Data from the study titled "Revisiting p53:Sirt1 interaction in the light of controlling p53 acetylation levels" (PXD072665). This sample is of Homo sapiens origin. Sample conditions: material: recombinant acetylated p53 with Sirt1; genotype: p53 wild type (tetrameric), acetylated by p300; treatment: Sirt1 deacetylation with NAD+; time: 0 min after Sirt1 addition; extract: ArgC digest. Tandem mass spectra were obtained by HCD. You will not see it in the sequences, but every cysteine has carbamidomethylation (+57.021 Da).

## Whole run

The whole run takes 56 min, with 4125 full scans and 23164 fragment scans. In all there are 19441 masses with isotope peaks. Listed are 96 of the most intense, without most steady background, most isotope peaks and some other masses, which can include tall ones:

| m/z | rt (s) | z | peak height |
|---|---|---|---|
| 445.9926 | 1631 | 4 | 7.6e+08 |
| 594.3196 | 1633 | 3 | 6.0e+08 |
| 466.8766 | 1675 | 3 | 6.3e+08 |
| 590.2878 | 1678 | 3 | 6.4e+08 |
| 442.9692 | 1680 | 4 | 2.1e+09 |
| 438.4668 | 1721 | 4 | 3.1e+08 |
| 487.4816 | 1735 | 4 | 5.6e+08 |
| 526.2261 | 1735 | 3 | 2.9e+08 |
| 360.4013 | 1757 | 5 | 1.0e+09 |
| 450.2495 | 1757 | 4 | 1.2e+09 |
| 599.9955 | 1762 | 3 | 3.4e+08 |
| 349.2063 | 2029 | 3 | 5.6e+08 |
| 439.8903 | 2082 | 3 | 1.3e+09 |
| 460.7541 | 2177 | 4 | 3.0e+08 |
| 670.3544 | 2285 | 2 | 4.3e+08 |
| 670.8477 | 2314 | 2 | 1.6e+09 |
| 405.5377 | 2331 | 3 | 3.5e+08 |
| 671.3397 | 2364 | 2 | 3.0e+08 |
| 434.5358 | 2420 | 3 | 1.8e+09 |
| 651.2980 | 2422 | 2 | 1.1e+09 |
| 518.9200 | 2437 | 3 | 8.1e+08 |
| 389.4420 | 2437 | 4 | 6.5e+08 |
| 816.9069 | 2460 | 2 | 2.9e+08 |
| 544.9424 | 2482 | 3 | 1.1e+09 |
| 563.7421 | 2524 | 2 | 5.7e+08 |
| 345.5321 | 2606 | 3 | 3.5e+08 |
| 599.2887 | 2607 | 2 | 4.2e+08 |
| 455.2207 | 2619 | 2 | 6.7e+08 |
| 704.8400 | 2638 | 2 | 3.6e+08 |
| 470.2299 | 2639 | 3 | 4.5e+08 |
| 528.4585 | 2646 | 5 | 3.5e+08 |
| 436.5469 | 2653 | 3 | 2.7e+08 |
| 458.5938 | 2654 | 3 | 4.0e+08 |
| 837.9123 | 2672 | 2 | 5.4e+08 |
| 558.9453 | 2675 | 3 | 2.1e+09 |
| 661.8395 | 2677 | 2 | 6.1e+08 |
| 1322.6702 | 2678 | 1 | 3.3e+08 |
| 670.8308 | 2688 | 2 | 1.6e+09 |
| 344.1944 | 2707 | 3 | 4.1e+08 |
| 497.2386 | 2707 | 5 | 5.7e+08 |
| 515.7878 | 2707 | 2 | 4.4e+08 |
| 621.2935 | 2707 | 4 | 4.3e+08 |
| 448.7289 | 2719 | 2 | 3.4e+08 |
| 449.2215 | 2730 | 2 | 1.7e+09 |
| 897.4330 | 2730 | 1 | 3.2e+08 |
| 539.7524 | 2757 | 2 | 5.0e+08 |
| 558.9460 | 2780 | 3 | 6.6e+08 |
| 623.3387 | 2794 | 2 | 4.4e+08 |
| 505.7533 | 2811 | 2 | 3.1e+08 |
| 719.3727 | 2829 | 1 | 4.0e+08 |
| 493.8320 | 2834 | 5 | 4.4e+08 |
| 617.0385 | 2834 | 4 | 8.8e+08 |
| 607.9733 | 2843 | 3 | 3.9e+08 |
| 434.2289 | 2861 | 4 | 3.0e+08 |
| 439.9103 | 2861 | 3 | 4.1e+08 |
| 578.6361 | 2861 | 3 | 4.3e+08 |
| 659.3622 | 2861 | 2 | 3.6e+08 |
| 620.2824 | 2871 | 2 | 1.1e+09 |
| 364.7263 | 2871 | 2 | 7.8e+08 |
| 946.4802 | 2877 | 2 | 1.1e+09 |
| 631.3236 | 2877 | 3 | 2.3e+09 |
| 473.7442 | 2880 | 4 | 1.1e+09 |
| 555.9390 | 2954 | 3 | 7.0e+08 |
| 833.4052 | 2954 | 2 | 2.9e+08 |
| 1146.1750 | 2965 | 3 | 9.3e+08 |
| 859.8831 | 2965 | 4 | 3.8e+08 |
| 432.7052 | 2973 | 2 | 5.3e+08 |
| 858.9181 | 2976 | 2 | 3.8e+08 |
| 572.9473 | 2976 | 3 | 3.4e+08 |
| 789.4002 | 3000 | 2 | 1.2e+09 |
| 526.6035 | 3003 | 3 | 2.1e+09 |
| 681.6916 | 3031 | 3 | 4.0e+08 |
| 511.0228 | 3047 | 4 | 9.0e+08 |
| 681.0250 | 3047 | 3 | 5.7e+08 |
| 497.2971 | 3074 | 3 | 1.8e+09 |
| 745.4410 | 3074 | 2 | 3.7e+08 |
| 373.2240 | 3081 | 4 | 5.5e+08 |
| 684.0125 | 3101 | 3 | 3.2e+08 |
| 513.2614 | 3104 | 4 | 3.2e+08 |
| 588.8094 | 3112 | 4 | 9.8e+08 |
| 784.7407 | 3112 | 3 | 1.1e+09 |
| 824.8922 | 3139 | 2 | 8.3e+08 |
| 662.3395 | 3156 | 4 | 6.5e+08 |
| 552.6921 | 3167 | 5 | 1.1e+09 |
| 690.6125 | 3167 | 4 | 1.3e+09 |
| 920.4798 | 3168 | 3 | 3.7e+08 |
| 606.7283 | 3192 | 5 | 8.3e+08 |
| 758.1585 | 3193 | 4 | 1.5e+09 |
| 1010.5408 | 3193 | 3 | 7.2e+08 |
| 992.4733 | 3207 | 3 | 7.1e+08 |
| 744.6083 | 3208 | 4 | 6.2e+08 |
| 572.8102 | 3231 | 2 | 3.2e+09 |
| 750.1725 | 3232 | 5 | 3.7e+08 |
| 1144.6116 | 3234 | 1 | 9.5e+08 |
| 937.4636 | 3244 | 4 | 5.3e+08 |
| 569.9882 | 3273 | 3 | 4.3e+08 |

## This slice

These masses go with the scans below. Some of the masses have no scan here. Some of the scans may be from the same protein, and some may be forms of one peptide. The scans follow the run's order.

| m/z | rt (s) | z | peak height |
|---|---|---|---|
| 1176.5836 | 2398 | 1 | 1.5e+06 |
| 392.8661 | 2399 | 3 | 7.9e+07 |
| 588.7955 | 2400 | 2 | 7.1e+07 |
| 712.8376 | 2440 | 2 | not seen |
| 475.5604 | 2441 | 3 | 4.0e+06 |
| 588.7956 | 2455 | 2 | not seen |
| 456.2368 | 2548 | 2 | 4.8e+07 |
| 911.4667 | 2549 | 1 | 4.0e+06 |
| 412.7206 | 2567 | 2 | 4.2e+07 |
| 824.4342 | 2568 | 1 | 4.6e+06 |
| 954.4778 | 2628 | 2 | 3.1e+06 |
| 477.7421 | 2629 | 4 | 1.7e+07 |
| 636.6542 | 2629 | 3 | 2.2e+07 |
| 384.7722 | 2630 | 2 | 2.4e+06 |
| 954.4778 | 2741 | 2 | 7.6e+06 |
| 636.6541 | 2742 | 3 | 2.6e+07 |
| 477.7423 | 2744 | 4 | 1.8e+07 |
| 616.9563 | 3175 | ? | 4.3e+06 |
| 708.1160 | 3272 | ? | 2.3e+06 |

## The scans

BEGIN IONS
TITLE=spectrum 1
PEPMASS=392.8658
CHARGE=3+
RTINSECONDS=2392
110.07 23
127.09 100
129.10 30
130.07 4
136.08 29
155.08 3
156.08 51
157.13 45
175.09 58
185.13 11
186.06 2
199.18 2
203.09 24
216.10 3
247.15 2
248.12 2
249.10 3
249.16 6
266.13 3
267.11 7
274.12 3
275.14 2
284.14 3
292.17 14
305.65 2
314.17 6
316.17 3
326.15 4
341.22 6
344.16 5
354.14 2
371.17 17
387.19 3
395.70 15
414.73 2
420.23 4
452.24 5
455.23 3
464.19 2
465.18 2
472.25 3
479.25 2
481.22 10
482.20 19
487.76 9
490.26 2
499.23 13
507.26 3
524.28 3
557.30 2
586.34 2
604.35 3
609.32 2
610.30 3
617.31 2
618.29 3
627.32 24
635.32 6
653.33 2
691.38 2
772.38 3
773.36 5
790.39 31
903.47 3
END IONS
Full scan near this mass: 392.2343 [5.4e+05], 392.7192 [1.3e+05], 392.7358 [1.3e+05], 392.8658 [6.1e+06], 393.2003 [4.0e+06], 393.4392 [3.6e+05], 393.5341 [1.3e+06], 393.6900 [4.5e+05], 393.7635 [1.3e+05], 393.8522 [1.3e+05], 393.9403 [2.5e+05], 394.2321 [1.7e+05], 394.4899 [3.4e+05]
Assignments:
156.08  y1 +H
284.14  y2 +Q
371.17  y3 +S
499.23  y4 +Q
627.32  y5 +K
314.17  y5^2
790.39  y6 +Y
395.70  y6^2
903.47  y7 +I
452.24  y7^2
487.76  y8^2 +A
203.09  b2 +AM
274.12  b3 +A
266.13  y2-H2O
267.11  y2-NH3
354.14  y3-NH3
481.22  y4-H2O
482.20  y4-NH3
609.32  y5-H2O
610.30  y5-NH3
305.65  y5-NH3^2
772.38  y6-H2O
773.36  y6-NH3
479.25  y8-NH3^2
175.09  a2
157.13  internal-AI-CO
185.13  internal-AI
216.10  internal-QS
292.17  internal-YK
316.17  internal-MAI
326.15  internal-QSQ-H2O
344.16  internal-QSQ
420.23  internal-YKQ
507.26  internal-YKQS
110.07  immonium H
136.08  immonium Y
Sequence: AMAIYKQSQH - high, 99%
Source protein: Cellular tumor antigen p53 (TP53, P04637)

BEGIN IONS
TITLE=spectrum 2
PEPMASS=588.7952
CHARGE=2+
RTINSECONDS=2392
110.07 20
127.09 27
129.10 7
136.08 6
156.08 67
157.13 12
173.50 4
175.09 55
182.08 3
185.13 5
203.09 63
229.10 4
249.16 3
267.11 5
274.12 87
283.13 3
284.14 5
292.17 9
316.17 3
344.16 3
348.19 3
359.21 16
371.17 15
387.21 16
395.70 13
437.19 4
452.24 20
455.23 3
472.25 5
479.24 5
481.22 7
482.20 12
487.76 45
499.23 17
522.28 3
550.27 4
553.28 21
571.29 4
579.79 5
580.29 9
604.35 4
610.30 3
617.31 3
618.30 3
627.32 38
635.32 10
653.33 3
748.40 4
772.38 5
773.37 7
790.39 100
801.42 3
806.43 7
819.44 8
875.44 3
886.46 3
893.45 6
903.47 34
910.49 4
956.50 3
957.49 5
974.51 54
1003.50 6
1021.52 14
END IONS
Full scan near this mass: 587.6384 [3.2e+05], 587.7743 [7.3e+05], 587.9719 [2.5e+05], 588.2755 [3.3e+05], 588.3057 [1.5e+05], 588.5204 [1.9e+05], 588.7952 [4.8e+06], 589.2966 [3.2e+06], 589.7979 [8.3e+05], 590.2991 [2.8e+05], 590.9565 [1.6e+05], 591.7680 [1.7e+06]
Same neutral mass as scan 1, in a different charge state and at about the same time. Recurring here: that scan's y3, y4, y5, y6, y6^2, y7, y7^2 and y8^2.
Assignments:
156.08  y1 +H
284.14  y2 +Q
371.17  y3 +S
499.23  y4 +Q
627.32  y5 +K
790.39  y6 +Y
395.70  y6^2
903.47  y7 +I
452.24  y7^2
974.51  y8 +A
487.76  y8^2
553.28  y9^2 +M
203.09  b2 +AM
274.12  b3 +A
387.21  b4 +I
550.27  b5 +Y
806.43  b7 +KQ
893.45  b8 +S
1021.52  b9 +Q
267.11  y2-NH3
481.22  y4-H2O
482.20  y4-NH3
610.30  y5-NH3
772.38  y6-H2O
773.37  y6-NH3
956.50  y8-H2O
957.49  y8-NH3
479.24  y8-NH3^2
1003.50  b9-H2O
175.09  a2
359.21  a4
522.28  a5
579.79  precursor-H2O^2
580.29  precursor-NH3^2
157.13  internal-AI-CO
185.13  internal-AI
292.17  internal-YK
316.17  internal-MAI
344.16  internal-QSQ
348.19  internal-AIY
472.25  internal-KQSQ
110.07  immonium H
136.08  immonium Y
Sequence: AMAIYKQSQH - high, 99%
Source protein: Cellular tumor antigen p53 (TP53, P04637)

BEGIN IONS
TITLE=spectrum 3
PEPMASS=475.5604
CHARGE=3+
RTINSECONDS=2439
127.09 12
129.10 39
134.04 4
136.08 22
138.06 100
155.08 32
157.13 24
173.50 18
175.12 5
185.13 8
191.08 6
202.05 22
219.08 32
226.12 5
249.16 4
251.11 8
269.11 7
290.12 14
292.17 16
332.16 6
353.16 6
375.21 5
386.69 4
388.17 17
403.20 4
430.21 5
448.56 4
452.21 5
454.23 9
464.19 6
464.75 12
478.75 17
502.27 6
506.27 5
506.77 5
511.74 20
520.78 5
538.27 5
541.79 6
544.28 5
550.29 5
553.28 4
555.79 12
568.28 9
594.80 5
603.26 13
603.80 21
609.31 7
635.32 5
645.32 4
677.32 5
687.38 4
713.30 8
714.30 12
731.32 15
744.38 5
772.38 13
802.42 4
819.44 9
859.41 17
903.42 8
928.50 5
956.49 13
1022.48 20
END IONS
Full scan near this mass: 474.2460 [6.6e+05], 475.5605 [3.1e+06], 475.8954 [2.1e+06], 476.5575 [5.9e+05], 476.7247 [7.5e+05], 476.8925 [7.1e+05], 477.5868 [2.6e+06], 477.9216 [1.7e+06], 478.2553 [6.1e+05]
Assignments:
251.11  y2 +MT
388.17  y3 +H
603.26  y5 +SQ
731.32  y6 +Q
859.41  y7 +K
430.21  y7^2
1022.48  y8 +Y
511.74  y8^2
568.28  y9^2 +I
603.80  y10^2 +A
677.32  y11^2 +M[Oxidation]
219.08  b2 +AM[Oxidation]
290.12  b3 +A
403.20  b4 +I
713.30  y6-H2O
714.30  y6-NH3
594.80  y10-H2O^2
645.32  y11-CH4SO^2
155.08  b2-CH4SO
226.12  b3-CH4SO
502.27  b5-CH4SO
191.08  a2
375.21  a4
454.23  precursor-CH4SO^3
332.16  internal-M[Oxidation]AI
353.16  internal-SQH
136.08  immonium Y
Sequence: AM[Oxidation]AIYKQSQHMT - high, 99%
Source protein: Cellular tumor antigen p53 (TP53, P04637)

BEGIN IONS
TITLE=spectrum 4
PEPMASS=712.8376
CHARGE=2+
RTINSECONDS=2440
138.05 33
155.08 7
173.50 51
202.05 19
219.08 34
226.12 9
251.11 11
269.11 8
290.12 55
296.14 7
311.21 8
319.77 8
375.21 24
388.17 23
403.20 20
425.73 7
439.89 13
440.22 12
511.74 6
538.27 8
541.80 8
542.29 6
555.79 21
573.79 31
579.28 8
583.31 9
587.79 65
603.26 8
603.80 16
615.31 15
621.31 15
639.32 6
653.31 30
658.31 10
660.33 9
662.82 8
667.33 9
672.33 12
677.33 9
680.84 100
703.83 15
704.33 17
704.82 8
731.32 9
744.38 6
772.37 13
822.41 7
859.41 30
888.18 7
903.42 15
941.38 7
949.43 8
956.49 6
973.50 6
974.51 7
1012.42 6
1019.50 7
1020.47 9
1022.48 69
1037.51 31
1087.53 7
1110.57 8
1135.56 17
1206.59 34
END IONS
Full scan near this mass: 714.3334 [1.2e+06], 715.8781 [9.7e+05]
Same neutral mass as scan 3, at another charge and at about the same time. The peaks in common include that scan's y2, y3, y5, y6, y7, y8, y8^2 and y10^2.
Assignments:
251.11  y2 +MT
388.17  y3 +H
603.26  y5 +SQ
731.32  y6 +Q
859.41  y7 +K
1022.48  y8 +Y
511.74  y8^2
1135.56  y9 +I
1206.59  y10 +A
603.80  y10^2
219.08  b2 +AM[Oxidation]
290.12  b3 +A
403.20  b4 +I
822.41  b7 +YKQ
1037.51  b9 +SQ
587.79  b10^2 +H
653.31  b11^2 +M
155.08  b2-CH4SO
226.12  b3-CH4SO
1019.50  b9-H2O
1020.47  b9-NH3
1110.57  b10-CH4SO
579.28  b10-NH3^2
375.21  a4
680.84  precursor-CH4SO^2
703.83  precursor-H2O^2
269.11  internal-HM
704.33  precursor-H2O^2 M+1
Sequence: AM[Oxidation]AIYKQSQHMT - high, 99%
Source protein: Cellular tumor antigen p53 (TP53, P04637)

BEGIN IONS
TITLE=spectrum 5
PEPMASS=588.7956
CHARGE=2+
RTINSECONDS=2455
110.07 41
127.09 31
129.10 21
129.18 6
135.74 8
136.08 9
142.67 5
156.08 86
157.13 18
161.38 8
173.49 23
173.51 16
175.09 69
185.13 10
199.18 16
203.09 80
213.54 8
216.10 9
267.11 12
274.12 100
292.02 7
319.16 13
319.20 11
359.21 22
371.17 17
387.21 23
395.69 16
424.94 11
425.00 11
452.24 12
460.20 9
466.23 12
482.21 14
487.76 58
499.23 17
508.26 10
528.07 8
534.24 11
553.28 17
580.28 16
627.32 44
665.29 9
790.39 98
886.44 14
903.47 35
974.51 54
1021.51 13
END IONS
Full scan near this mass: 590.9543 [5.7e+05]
The same precursor as scan 2. Shared peaks include scan 2's y5, y6, y6^2, y7, y7^2, y8, y8^2 and y9^2.
Assignments:
156.08  y1 +H
371.17  y3 +SQ
499.23  y4 +Q
627.32  y5 +K
790.39  y6 +Y
395.69  y6^2
903.47  y7 +I
452.24  y7^2
974.51  y8 +A
487.76  y8^2
553.28  y9^2 +M
203.09  b2 +AM
274.12  b3 +A
387.21  b4 +I
1021.51  b9
267.11  y2-NH3
482.21  y4-NH3
886.44  y7-NH3
175.09  a2
359.21  a4
580.28  precursor-NH3^2
157.13  internal-AI-CO
185.13  internal-AI
216.10  internal-QS
110.07  immonium H
136.08  immonium Y
Sequence: AMAIYKQSQH - high, 99%
Source protein: Cellular tumor antigen p53 (TP53, P04637)

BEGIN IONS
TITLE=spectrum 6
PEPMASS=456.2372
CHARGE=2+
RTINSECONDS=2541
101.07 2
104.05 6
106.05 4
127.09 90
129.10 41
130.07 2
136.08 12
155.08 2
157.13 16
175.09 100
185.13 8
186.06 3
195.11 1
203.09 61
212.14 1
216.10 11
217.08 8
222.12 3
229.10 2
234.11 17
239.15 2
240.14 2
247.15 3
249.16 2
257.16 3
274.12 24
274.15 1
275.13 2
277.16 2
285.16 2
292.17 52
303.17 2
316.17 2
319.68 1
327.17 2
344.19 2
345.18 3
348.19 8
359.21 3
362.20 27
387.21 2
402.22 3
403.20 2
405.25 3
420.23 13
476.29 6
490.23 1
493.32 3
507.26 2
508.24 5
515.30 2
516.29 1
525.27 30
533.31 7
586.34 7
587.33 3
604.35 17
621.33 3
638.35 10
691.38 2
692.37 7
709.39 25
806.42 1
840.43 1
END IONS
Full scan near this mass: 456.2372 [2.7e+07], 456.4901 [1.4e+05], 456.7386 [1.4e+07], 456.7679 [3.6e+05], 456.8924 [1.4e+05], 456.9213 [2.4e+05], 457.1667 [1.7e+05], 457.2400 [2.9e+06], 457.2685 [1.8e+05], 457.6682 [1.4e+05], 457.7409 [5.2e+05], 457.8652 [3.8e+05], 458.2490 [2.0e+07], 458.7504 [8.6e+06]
Against scan 1, this peptide measures about 265.12 Da lighter. Recurring here: that scan's b2 and b3. Moved by the same mass: scan 1's y3 to 106.05 (y1 here), y4 to 234.11 (y2 here), y5 to 362.20 (y3 here), y6 to 525.27 (y4 here), y7 to 638.35 (y5 here).
Assignments:
106.05  y1 +S
234.11  y2 +Q
362.20  y3 +K
525.27  y4 +Y
638.35  y5 +I
319.68  y5^2
709.39  y6 +A
840.43  y7 +M
203.09  b2 +AM
274.12  b3 +A
387.21  b4 +I
806.42  b7 +YKQ
216.10  y2-H2O
217.08  y2-NH3
344.19  y3-H2O
345.18  y3-NH3
507.26  y4-H2O
508.24  y4-NH3
621.33  y5-NH3
691.38  y6-H2O
692.37  y6-NH3
175.09  a2
359.21  a4
157.13  internal-AI-CO
185.13  internal-AI
249.16  internal-IY-CO
257.16  internal-KQ
277.16  internal-IY
292.17  internal-YK
316.17  internal-MAI
348.19  internal-AIY
405.25  internal-IYK
420.23  internal-YKQ
476.29  internal-AIYK
533.31  internal-IYKQ
101.07  immonium Q
104.05  immonium M
136.08  immonium Y
Sequence: AMAIYKQS - high, 99%
Source protein: Cellular tumor antigen p53 (TP53, P04637)

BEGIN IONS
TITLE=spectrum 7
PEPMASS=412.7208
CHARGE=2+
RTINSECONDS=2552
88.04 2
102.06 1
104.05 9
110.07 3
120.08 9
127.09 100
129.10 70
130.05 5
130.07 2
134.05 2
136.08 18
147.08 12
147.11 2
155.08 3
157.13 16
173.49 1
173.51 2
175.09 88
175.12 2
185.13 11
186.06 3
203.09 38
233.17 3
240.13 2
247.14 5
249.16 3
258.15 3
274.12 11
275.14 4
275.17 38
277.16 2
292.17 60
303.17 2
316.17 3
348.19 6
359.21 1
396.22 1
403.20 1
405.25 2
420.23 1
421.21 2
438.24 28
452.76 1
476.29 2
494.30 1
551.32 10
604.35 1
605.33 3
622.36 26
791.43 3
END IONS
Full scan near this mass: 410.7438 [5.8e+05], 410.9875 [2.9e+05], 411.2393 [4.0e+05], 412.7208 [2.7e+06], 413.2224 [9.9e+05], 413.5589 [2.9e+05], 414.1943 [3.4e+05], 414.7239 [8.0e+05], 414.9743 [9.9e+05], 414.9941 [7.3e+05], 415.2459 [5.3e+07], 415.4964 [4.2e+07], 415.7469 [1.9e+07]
Compared with scan 6, this peptide measures about 87.03 Da lighter. Shared peaks include that scan's b2 and b3. Moved by the same mass: that scan's y2 to 147.08 (y1 here), y3 to 275.17 (y2 here), y4 to 438.24 (y3 here), y5 to 551.32 (y4 here), y6 to 622.36 (y5 here).
Assignments:
147.08  y1 +Q
275.17  y2 +K
438.24  y3 +Y
551.32  y4 +I
622.36  y5 +A
203.09  b2 +AM
274.12  b3 +A
130.05  y1-NH3
258.15  y2-NH3
420.23  y3-H2O
421.21  y3-NH3
605.33  y5-NH3
303.17  y5-NH3^2
175.09  a2
157.13  internal-AI-CO
185.13  internal-AI
249.16  internal-IY-CO
277.16  internal-IY
292.17  internal-YK
316.17  internal-MAI
348.19  internal-AIY
405.25  internal-IYK
476.29  internal-AIYK
104.05  immonium M
136.08  immonium Y
Sequence: AMAIYKQ - high, 99%
Source protein: Cellular tumor antigen p53 (TP53, P04637)

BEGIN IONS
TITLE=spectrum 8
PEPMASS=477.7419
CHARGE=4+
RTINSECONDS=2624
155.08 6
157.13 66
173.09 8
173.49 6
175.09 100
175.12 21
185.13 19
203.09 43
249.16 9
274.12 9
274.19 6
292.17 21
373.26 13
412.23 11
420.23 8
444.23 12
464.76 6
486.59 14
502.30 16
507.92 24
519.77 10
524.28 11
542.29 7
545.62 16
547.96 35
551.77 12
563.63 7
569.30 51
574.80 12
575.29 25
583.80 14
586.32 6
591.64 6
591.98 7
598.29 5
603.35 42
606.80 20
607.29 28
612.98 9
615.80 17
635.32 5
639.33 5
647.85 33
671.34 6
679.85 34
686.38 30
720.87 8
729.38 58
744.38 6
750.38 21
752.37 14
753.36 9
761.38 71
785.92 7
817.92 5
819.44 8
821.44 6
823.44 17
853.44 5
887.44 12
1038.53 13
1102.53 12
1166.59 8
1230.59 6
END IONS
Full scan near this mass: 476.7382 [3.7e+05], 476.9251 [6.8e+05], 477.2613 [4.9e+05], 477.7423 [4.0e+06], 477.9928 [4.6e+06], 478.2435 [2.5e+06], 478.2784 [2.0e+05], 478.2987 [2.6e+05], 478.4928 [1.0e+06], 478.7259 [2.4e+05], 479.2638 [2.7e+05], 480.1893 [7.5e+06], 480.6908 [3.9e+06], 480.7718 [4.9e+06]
Relative to scan 5, the neutral mass is about 731.36 Da heavier. The peaks in common include scan 5's b2 and b3. Moved by the same mass, divided by the ion's charge: that scan's y1 to 887.44 (y7 here), y3 to 1102.53 (y9 here), y4 to 1230.59 (y10 here), y6^2 to 761.38 (y12^2 here), y7^2 to 817.92 (y13^2 here).
Assignments:
175.12  y1 +R
274.19  y2 +V
373.26  y3 +V
502.30  y4 +E
603.35  y5 +T
750.38  y6 +M[Oxidation]
887.44  y7 +H
444.23  y7^2
1102.53  y9 +SQ
551.77  y9^2
1230.59  y10 +Q
615.80  y10^2
679.85  y11^2 +K
761.38  y12^2 +Y
507.92  y12^3
817.92  y13^2 +I
545.62  y13^3
853.44  y14^2 +A
569.30  y14^3
612.98  y15^3 +M
203.09  b2 +AM
274.12  b3 +A
586.32  y5-NH3
686.38  y6-CH4SO
823.44  y7-CH4SO
412.23  y7-CH4SO^2
1038.53  y9-CH4SO
519.77  y9-CH4SO^2
1166.59  y10-CH4SO
583.80  y10-CH4SO^2
606.80  y10-H2O^2
607.29  y10-NH3^2
647.85  y11-CH4SO^2
671.34  y11-NH3^2
729.38  y12-CH4SO^2
752.37  y12-H2O^2
785.92  y13-CH4SO^2
821.44  y14-CH4SO^2
175.09  a2
157.13  internal-AI-CO
185.13  internal-AI
292.17  internal-YK
420.23  internal-YKQ
Sequence: AMAIYKQSQHM[Oxidation]TEVVR - high, 99%
Source protein: Cellular tumor antigen p53 (TP53, P04637)

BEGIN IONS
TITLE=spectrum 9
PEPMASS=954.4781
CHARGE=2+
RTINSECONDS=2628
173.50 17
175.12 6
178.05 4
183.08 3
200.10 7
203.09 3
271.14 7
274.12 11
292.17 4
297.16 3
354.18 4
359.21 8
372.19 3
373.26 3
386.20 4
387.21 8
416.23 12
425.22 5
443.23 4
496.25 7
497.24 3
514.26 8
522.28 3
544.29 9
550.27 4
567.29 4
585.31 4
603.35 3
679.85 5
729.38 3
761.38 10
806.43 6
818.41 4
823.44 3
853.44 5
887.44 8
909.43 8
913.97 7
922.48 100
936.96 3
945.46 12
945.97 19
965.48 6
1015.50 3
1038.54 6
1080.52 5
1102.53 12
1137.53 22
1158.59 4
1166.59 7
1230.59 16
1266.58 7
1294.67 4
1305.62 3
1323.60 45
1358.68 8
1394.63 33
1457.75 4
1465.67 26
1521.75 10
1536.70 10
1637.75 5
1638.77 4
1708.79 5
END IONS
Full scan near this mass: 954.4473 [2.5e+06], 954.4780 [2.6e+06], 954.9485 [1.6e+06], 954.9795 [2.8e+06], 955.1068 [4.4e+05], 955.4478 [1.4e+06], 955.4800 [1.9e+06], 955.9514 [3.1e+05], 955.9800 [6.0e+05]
Same neutral mass as scan 8, in a different charge state and at about the same time. Shared peaks include scan 8's y3, y5, y7, y9, y10, y11^2, y12^2 and y14^2.
Assignments:
175.12  y1 +R
373.26  y3 +VV
603.35  y5 +TE
887.44  y7 +HM[Oxidation]
1015.50  y8 +Q
1102.53  y9 +S
1230.59  y10 +Q
1358.68  y11 +K
679.85  y11^2
1521.75  y12 +Y
761.38  y12^2
853.44  y14^2 +AI
203.09  b2 +AM
274.12  b3 +A
387.21  b4 +I
550.27  b5 +Y
806.43  b7 +KQ
1158.59  b10 +SQH
1305.62  b11 +M[Oxidation]
823.44  y7-CH4SO
1038.54  y9-CH4SO
1166.59  y10-CH4SO
1457.75  y12-CH4SO
729.38  y12-CH4SO^2
359.21  a4
522.28  a5
922.48  precursor-CH4SO^2
945.46  precursor-H2O^2
945.97  precursor-NH3^2
Sequence: AMAIYKQSQHM[Oxidation]TEVVR - high, 99%
Source protein: Cellular tumor antigen p53 (TP53, P04637)

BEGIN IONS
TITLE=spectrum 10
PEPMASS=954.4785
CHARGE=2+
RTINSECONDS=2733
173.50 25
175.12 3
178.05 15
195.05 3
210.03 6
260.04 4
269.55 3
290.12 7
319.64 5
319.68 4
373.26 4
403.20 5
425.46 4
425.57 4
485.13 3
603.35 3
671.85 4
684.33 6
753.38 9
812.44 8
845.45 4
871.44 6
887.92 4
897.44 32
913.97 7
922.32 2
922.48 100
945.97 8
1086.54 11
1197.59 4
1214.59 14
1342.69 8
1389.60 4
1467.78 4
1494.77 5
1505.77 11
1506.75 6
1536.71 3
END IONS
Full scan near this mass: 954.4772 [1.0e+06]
The same precursor as scan 9, but 2 min later. A modification may sit on another residue here, which would move the fragments between the two sites. Recurring here: scan 9's y1, y3 and y5.
Assignments:
175.12  y1 +R
373.26  y3 +VV
603.35  y5 +TE
871.44  y7 +HM
1086.54  y9 +SQ
1214.59  y10 +Q
1342.69  y11 +K
671.85  y11^2
1505.77  y12 +Y
753.38  y12^2
845.45  y14^2 +AI
290.12  b3 +AM[Oxidation]A
403.20  b4 +I
1197.59  y10-NH3
922.48  precursor-CH4SO^2
945.97  precursor-NH3^2
Sequence: AM[Oxidation]AIYKQSQHMTEVVR - high, 99%
Source protein: Cellular tumor antigen p53 (TP53, P04637)

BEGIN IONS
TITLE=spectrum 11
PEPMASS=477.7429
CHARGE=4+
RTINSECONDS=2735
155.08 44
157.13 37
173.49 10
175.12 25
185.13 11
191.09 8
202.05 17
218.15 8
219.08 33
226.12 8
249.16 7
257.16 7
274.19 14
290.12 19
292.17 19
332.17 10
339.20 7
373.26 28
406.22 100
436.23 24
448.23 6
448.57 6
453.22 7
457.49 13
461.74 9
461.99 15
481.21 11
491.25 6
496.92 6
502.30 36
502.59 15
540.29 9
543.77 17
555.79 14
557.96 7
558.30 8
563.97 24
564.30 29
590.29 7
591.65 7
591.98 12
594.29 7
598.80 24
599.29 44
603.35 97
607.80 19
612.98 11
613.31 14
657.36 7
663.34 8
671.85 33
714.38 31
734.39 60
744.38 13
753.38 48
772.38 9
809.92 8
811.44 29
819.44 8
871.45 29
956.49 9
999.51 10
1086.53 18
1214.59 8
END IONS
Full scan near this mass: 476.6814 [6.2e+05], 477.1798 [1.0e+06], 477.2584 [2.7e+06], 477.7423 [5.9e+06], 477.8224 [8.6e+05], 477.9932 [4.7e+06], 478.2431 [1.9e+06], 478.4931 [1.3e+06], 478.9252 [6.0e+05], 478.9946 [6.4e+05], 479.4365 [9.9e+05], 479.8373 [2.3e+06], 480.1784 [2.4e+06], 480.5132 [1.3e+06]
Same neutral mass as scan 10, in a different charge state and at about the same time. The peaks in common include scan 10's y1, y3, y5, y7, y9, y10, y11^2 and y12^2.
Assignments:
175.12  y1 +R
274.19  y2 +V
373.26  y3 +V
502.30  y4 +E
603.35  y5 +T
734.39  y6 +M
871.45  y7 +H
436.23  y7^2
999.51  y8 +Q
1086.53  y9 +S
543.77  y9^2
1214.59  y10 +Q
607.80  y10^2
671.85  y11^2 +K
448.23  y11^3
753.38  y12^2 +Y
502.59  y12^3
809.92  y13^2 +I
540.29  y13^3
563.97  y14^3 +A
612.98  y15^3 +M[Oxidation]
219.08  b2 +AM[Oxidation]
290.12  b3 +A
257.16  y2-NH3
491.25  y8-H2O^2
598.80  y10-H2O^2
599.29  y10-NH3^2
663.34  y11-NH3^2
744.38  y12-H2O^2
155.08  b2-CH4SO
226.12  b3-CH4SO
339.20  b4-CH4SO
191.09  a2
461.74  precursor-CH4SO^4
157.13  internal-AI-CO
185.13  internal-AI
292.17  internal-YK
332.17  internal-M[Oxidation]AI
448.57  y11^3 M+1
461.99  precursor-CH4SO^4 M+1
564.30  y14^3 M+1
613.31  y15^3 M+1
Sequence: AM[Oxidation]AIYKQSQHMTEVVR - high, 99%
Source protein: Cellular tumor antigen p53 (TP53, P04637)

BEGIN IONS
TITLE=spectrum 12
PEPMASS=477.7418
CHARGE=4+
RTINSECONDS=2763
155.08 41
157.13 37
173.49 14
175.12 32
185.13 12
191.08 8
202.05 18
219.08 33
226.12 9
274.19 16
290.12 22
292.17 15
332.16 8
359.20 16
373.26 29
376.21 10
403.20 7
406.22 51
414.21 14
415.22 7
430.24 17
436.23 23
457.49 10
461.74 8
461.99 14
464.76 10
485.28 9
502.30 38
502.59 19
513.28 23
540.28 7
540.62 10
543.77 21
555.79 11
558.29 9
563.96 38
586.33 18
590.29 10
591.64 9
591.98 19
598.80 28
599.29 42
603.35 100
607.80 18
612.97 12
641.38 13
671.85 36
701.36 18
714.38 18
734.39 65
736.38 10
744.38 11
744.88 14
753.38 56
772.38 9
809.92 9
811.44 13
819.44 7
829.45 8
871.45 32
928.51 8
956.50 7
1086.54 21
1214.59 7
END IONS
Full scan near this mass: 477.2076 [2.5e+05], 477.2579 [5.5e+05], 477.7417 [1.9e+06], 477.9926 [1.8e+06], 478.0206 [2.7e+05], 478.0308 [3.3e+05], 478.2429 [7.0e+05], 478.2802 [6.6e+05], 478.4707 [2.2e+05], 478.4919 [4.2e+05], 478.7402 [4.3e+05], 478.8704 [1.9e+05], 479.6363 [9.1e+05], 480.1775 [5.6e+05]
The same precursor as scan 8, but 2 min later. A modification may sit on another residue here, which would move the fragments between the two sites. Recurring here: that scan's y1, y2, y3, y4, y5 and y15^3.
Assignments:
175.12  y1 +R
274.19  y2 +V
373.26  y3 +V
502.30  y4 +E
603.35  y5 +T
734.39  y6 +M
871.45  y7 +H
436.23  y7^2
1086.54  y9 +SQ
543.77  y9^2
1214.59  y10 +Q
607.80  y10^2
671.85  y11^2 +K
753.38  y12^2 +Y
502.59  y12^3
809.92  y13^2 +I
540.28  y13^3
563.96  y14^3 +A
612.97  y15^3 +M[Oxidation]
219.08  b2 +AM[Oxidation]
290.12  b3 +A
403.20  b4 +I
586.33  y5-NH3
598.80  y10-H2O^2
599.29  y10-NH3^2
744.38  y12-H2O^2
744.88  y12-NH3^2
155.08  b2-CH4SO
226.12  b3-CH4SO
191.08  a2
461.74  precursor-CH4SO^4
157.13  internal-AI-CO
185.13  internal-AI
292.17  internal-YK
332.16  internal-M[Oxidation]AI
461.99  precursor-CH4SO^4 M+1
540.62  y13^3 M+1
Sequence: AM[Oxidation]AIYKQSQHMTEVVR - high, 99%
Source protein: Cellular tumor antigen p53 (TP53, P04637)

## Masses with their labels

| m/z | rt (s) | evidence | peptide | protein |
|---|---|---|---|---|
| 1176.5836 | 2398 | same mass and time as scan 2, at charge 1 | AMAIYKQSQH | TP53 |
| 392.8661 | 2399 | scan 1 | AMAIYKQSQH | TP53 |
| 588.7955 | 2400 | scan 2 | AMAIYKQSQH | TP53 |
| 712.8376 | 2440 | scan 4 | AM[Oxidation]AIYKQSQHMT | TP53 |
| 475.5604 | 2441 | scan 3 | AM[Oxidation]AIYKQSQHMT | TP53 |
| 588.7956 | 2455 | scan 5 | AMAIYKQSQH | TP53 |
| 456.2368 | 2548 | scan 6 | AMAIYKQS | TP53 |
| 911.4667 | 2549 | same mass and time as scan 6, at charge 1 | AMAIYKQS | TP53 |
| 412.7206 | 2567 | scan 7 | AMAIYKQ | TP53 |
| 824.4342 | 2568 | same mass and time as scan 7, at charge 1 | AMAIYKQ | TP53 |
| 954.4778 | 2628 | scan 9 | AMAIYKQSQHM[Oxidation]TEVVR | TP53 |
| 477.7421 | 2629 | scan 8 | AMAIYKQSQHM[Oxidation]TEVVR | TP53 |
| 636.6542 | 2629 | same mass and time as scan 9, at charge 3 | AMAIYKQSQHM[Oxidation]TEVVR | TP53 |
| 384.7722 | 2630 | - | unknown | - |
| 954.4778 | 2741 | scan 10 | AM[Oxidation]AIYKQSQHMTEVVR | TP53 |
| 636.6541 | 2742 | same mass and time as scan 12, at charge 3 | AM[Oxidation]AIYKQSQHMTEVVR | TP53 |
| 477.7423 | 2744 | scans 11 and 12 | AM[Oxidation]AIYKQSQHMTEVVR | TP53 |
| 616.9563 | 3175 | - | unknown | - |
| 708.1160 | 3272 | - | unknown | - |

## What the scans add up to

- Scans 1, 2, 3, 4, 5, 6, 7, 8, 9, 10, 11 and 12: 5 peptides of Cellular tumor antigen p53 (TP53, P04637). These scans cover residues 159-174 of its 393 residues.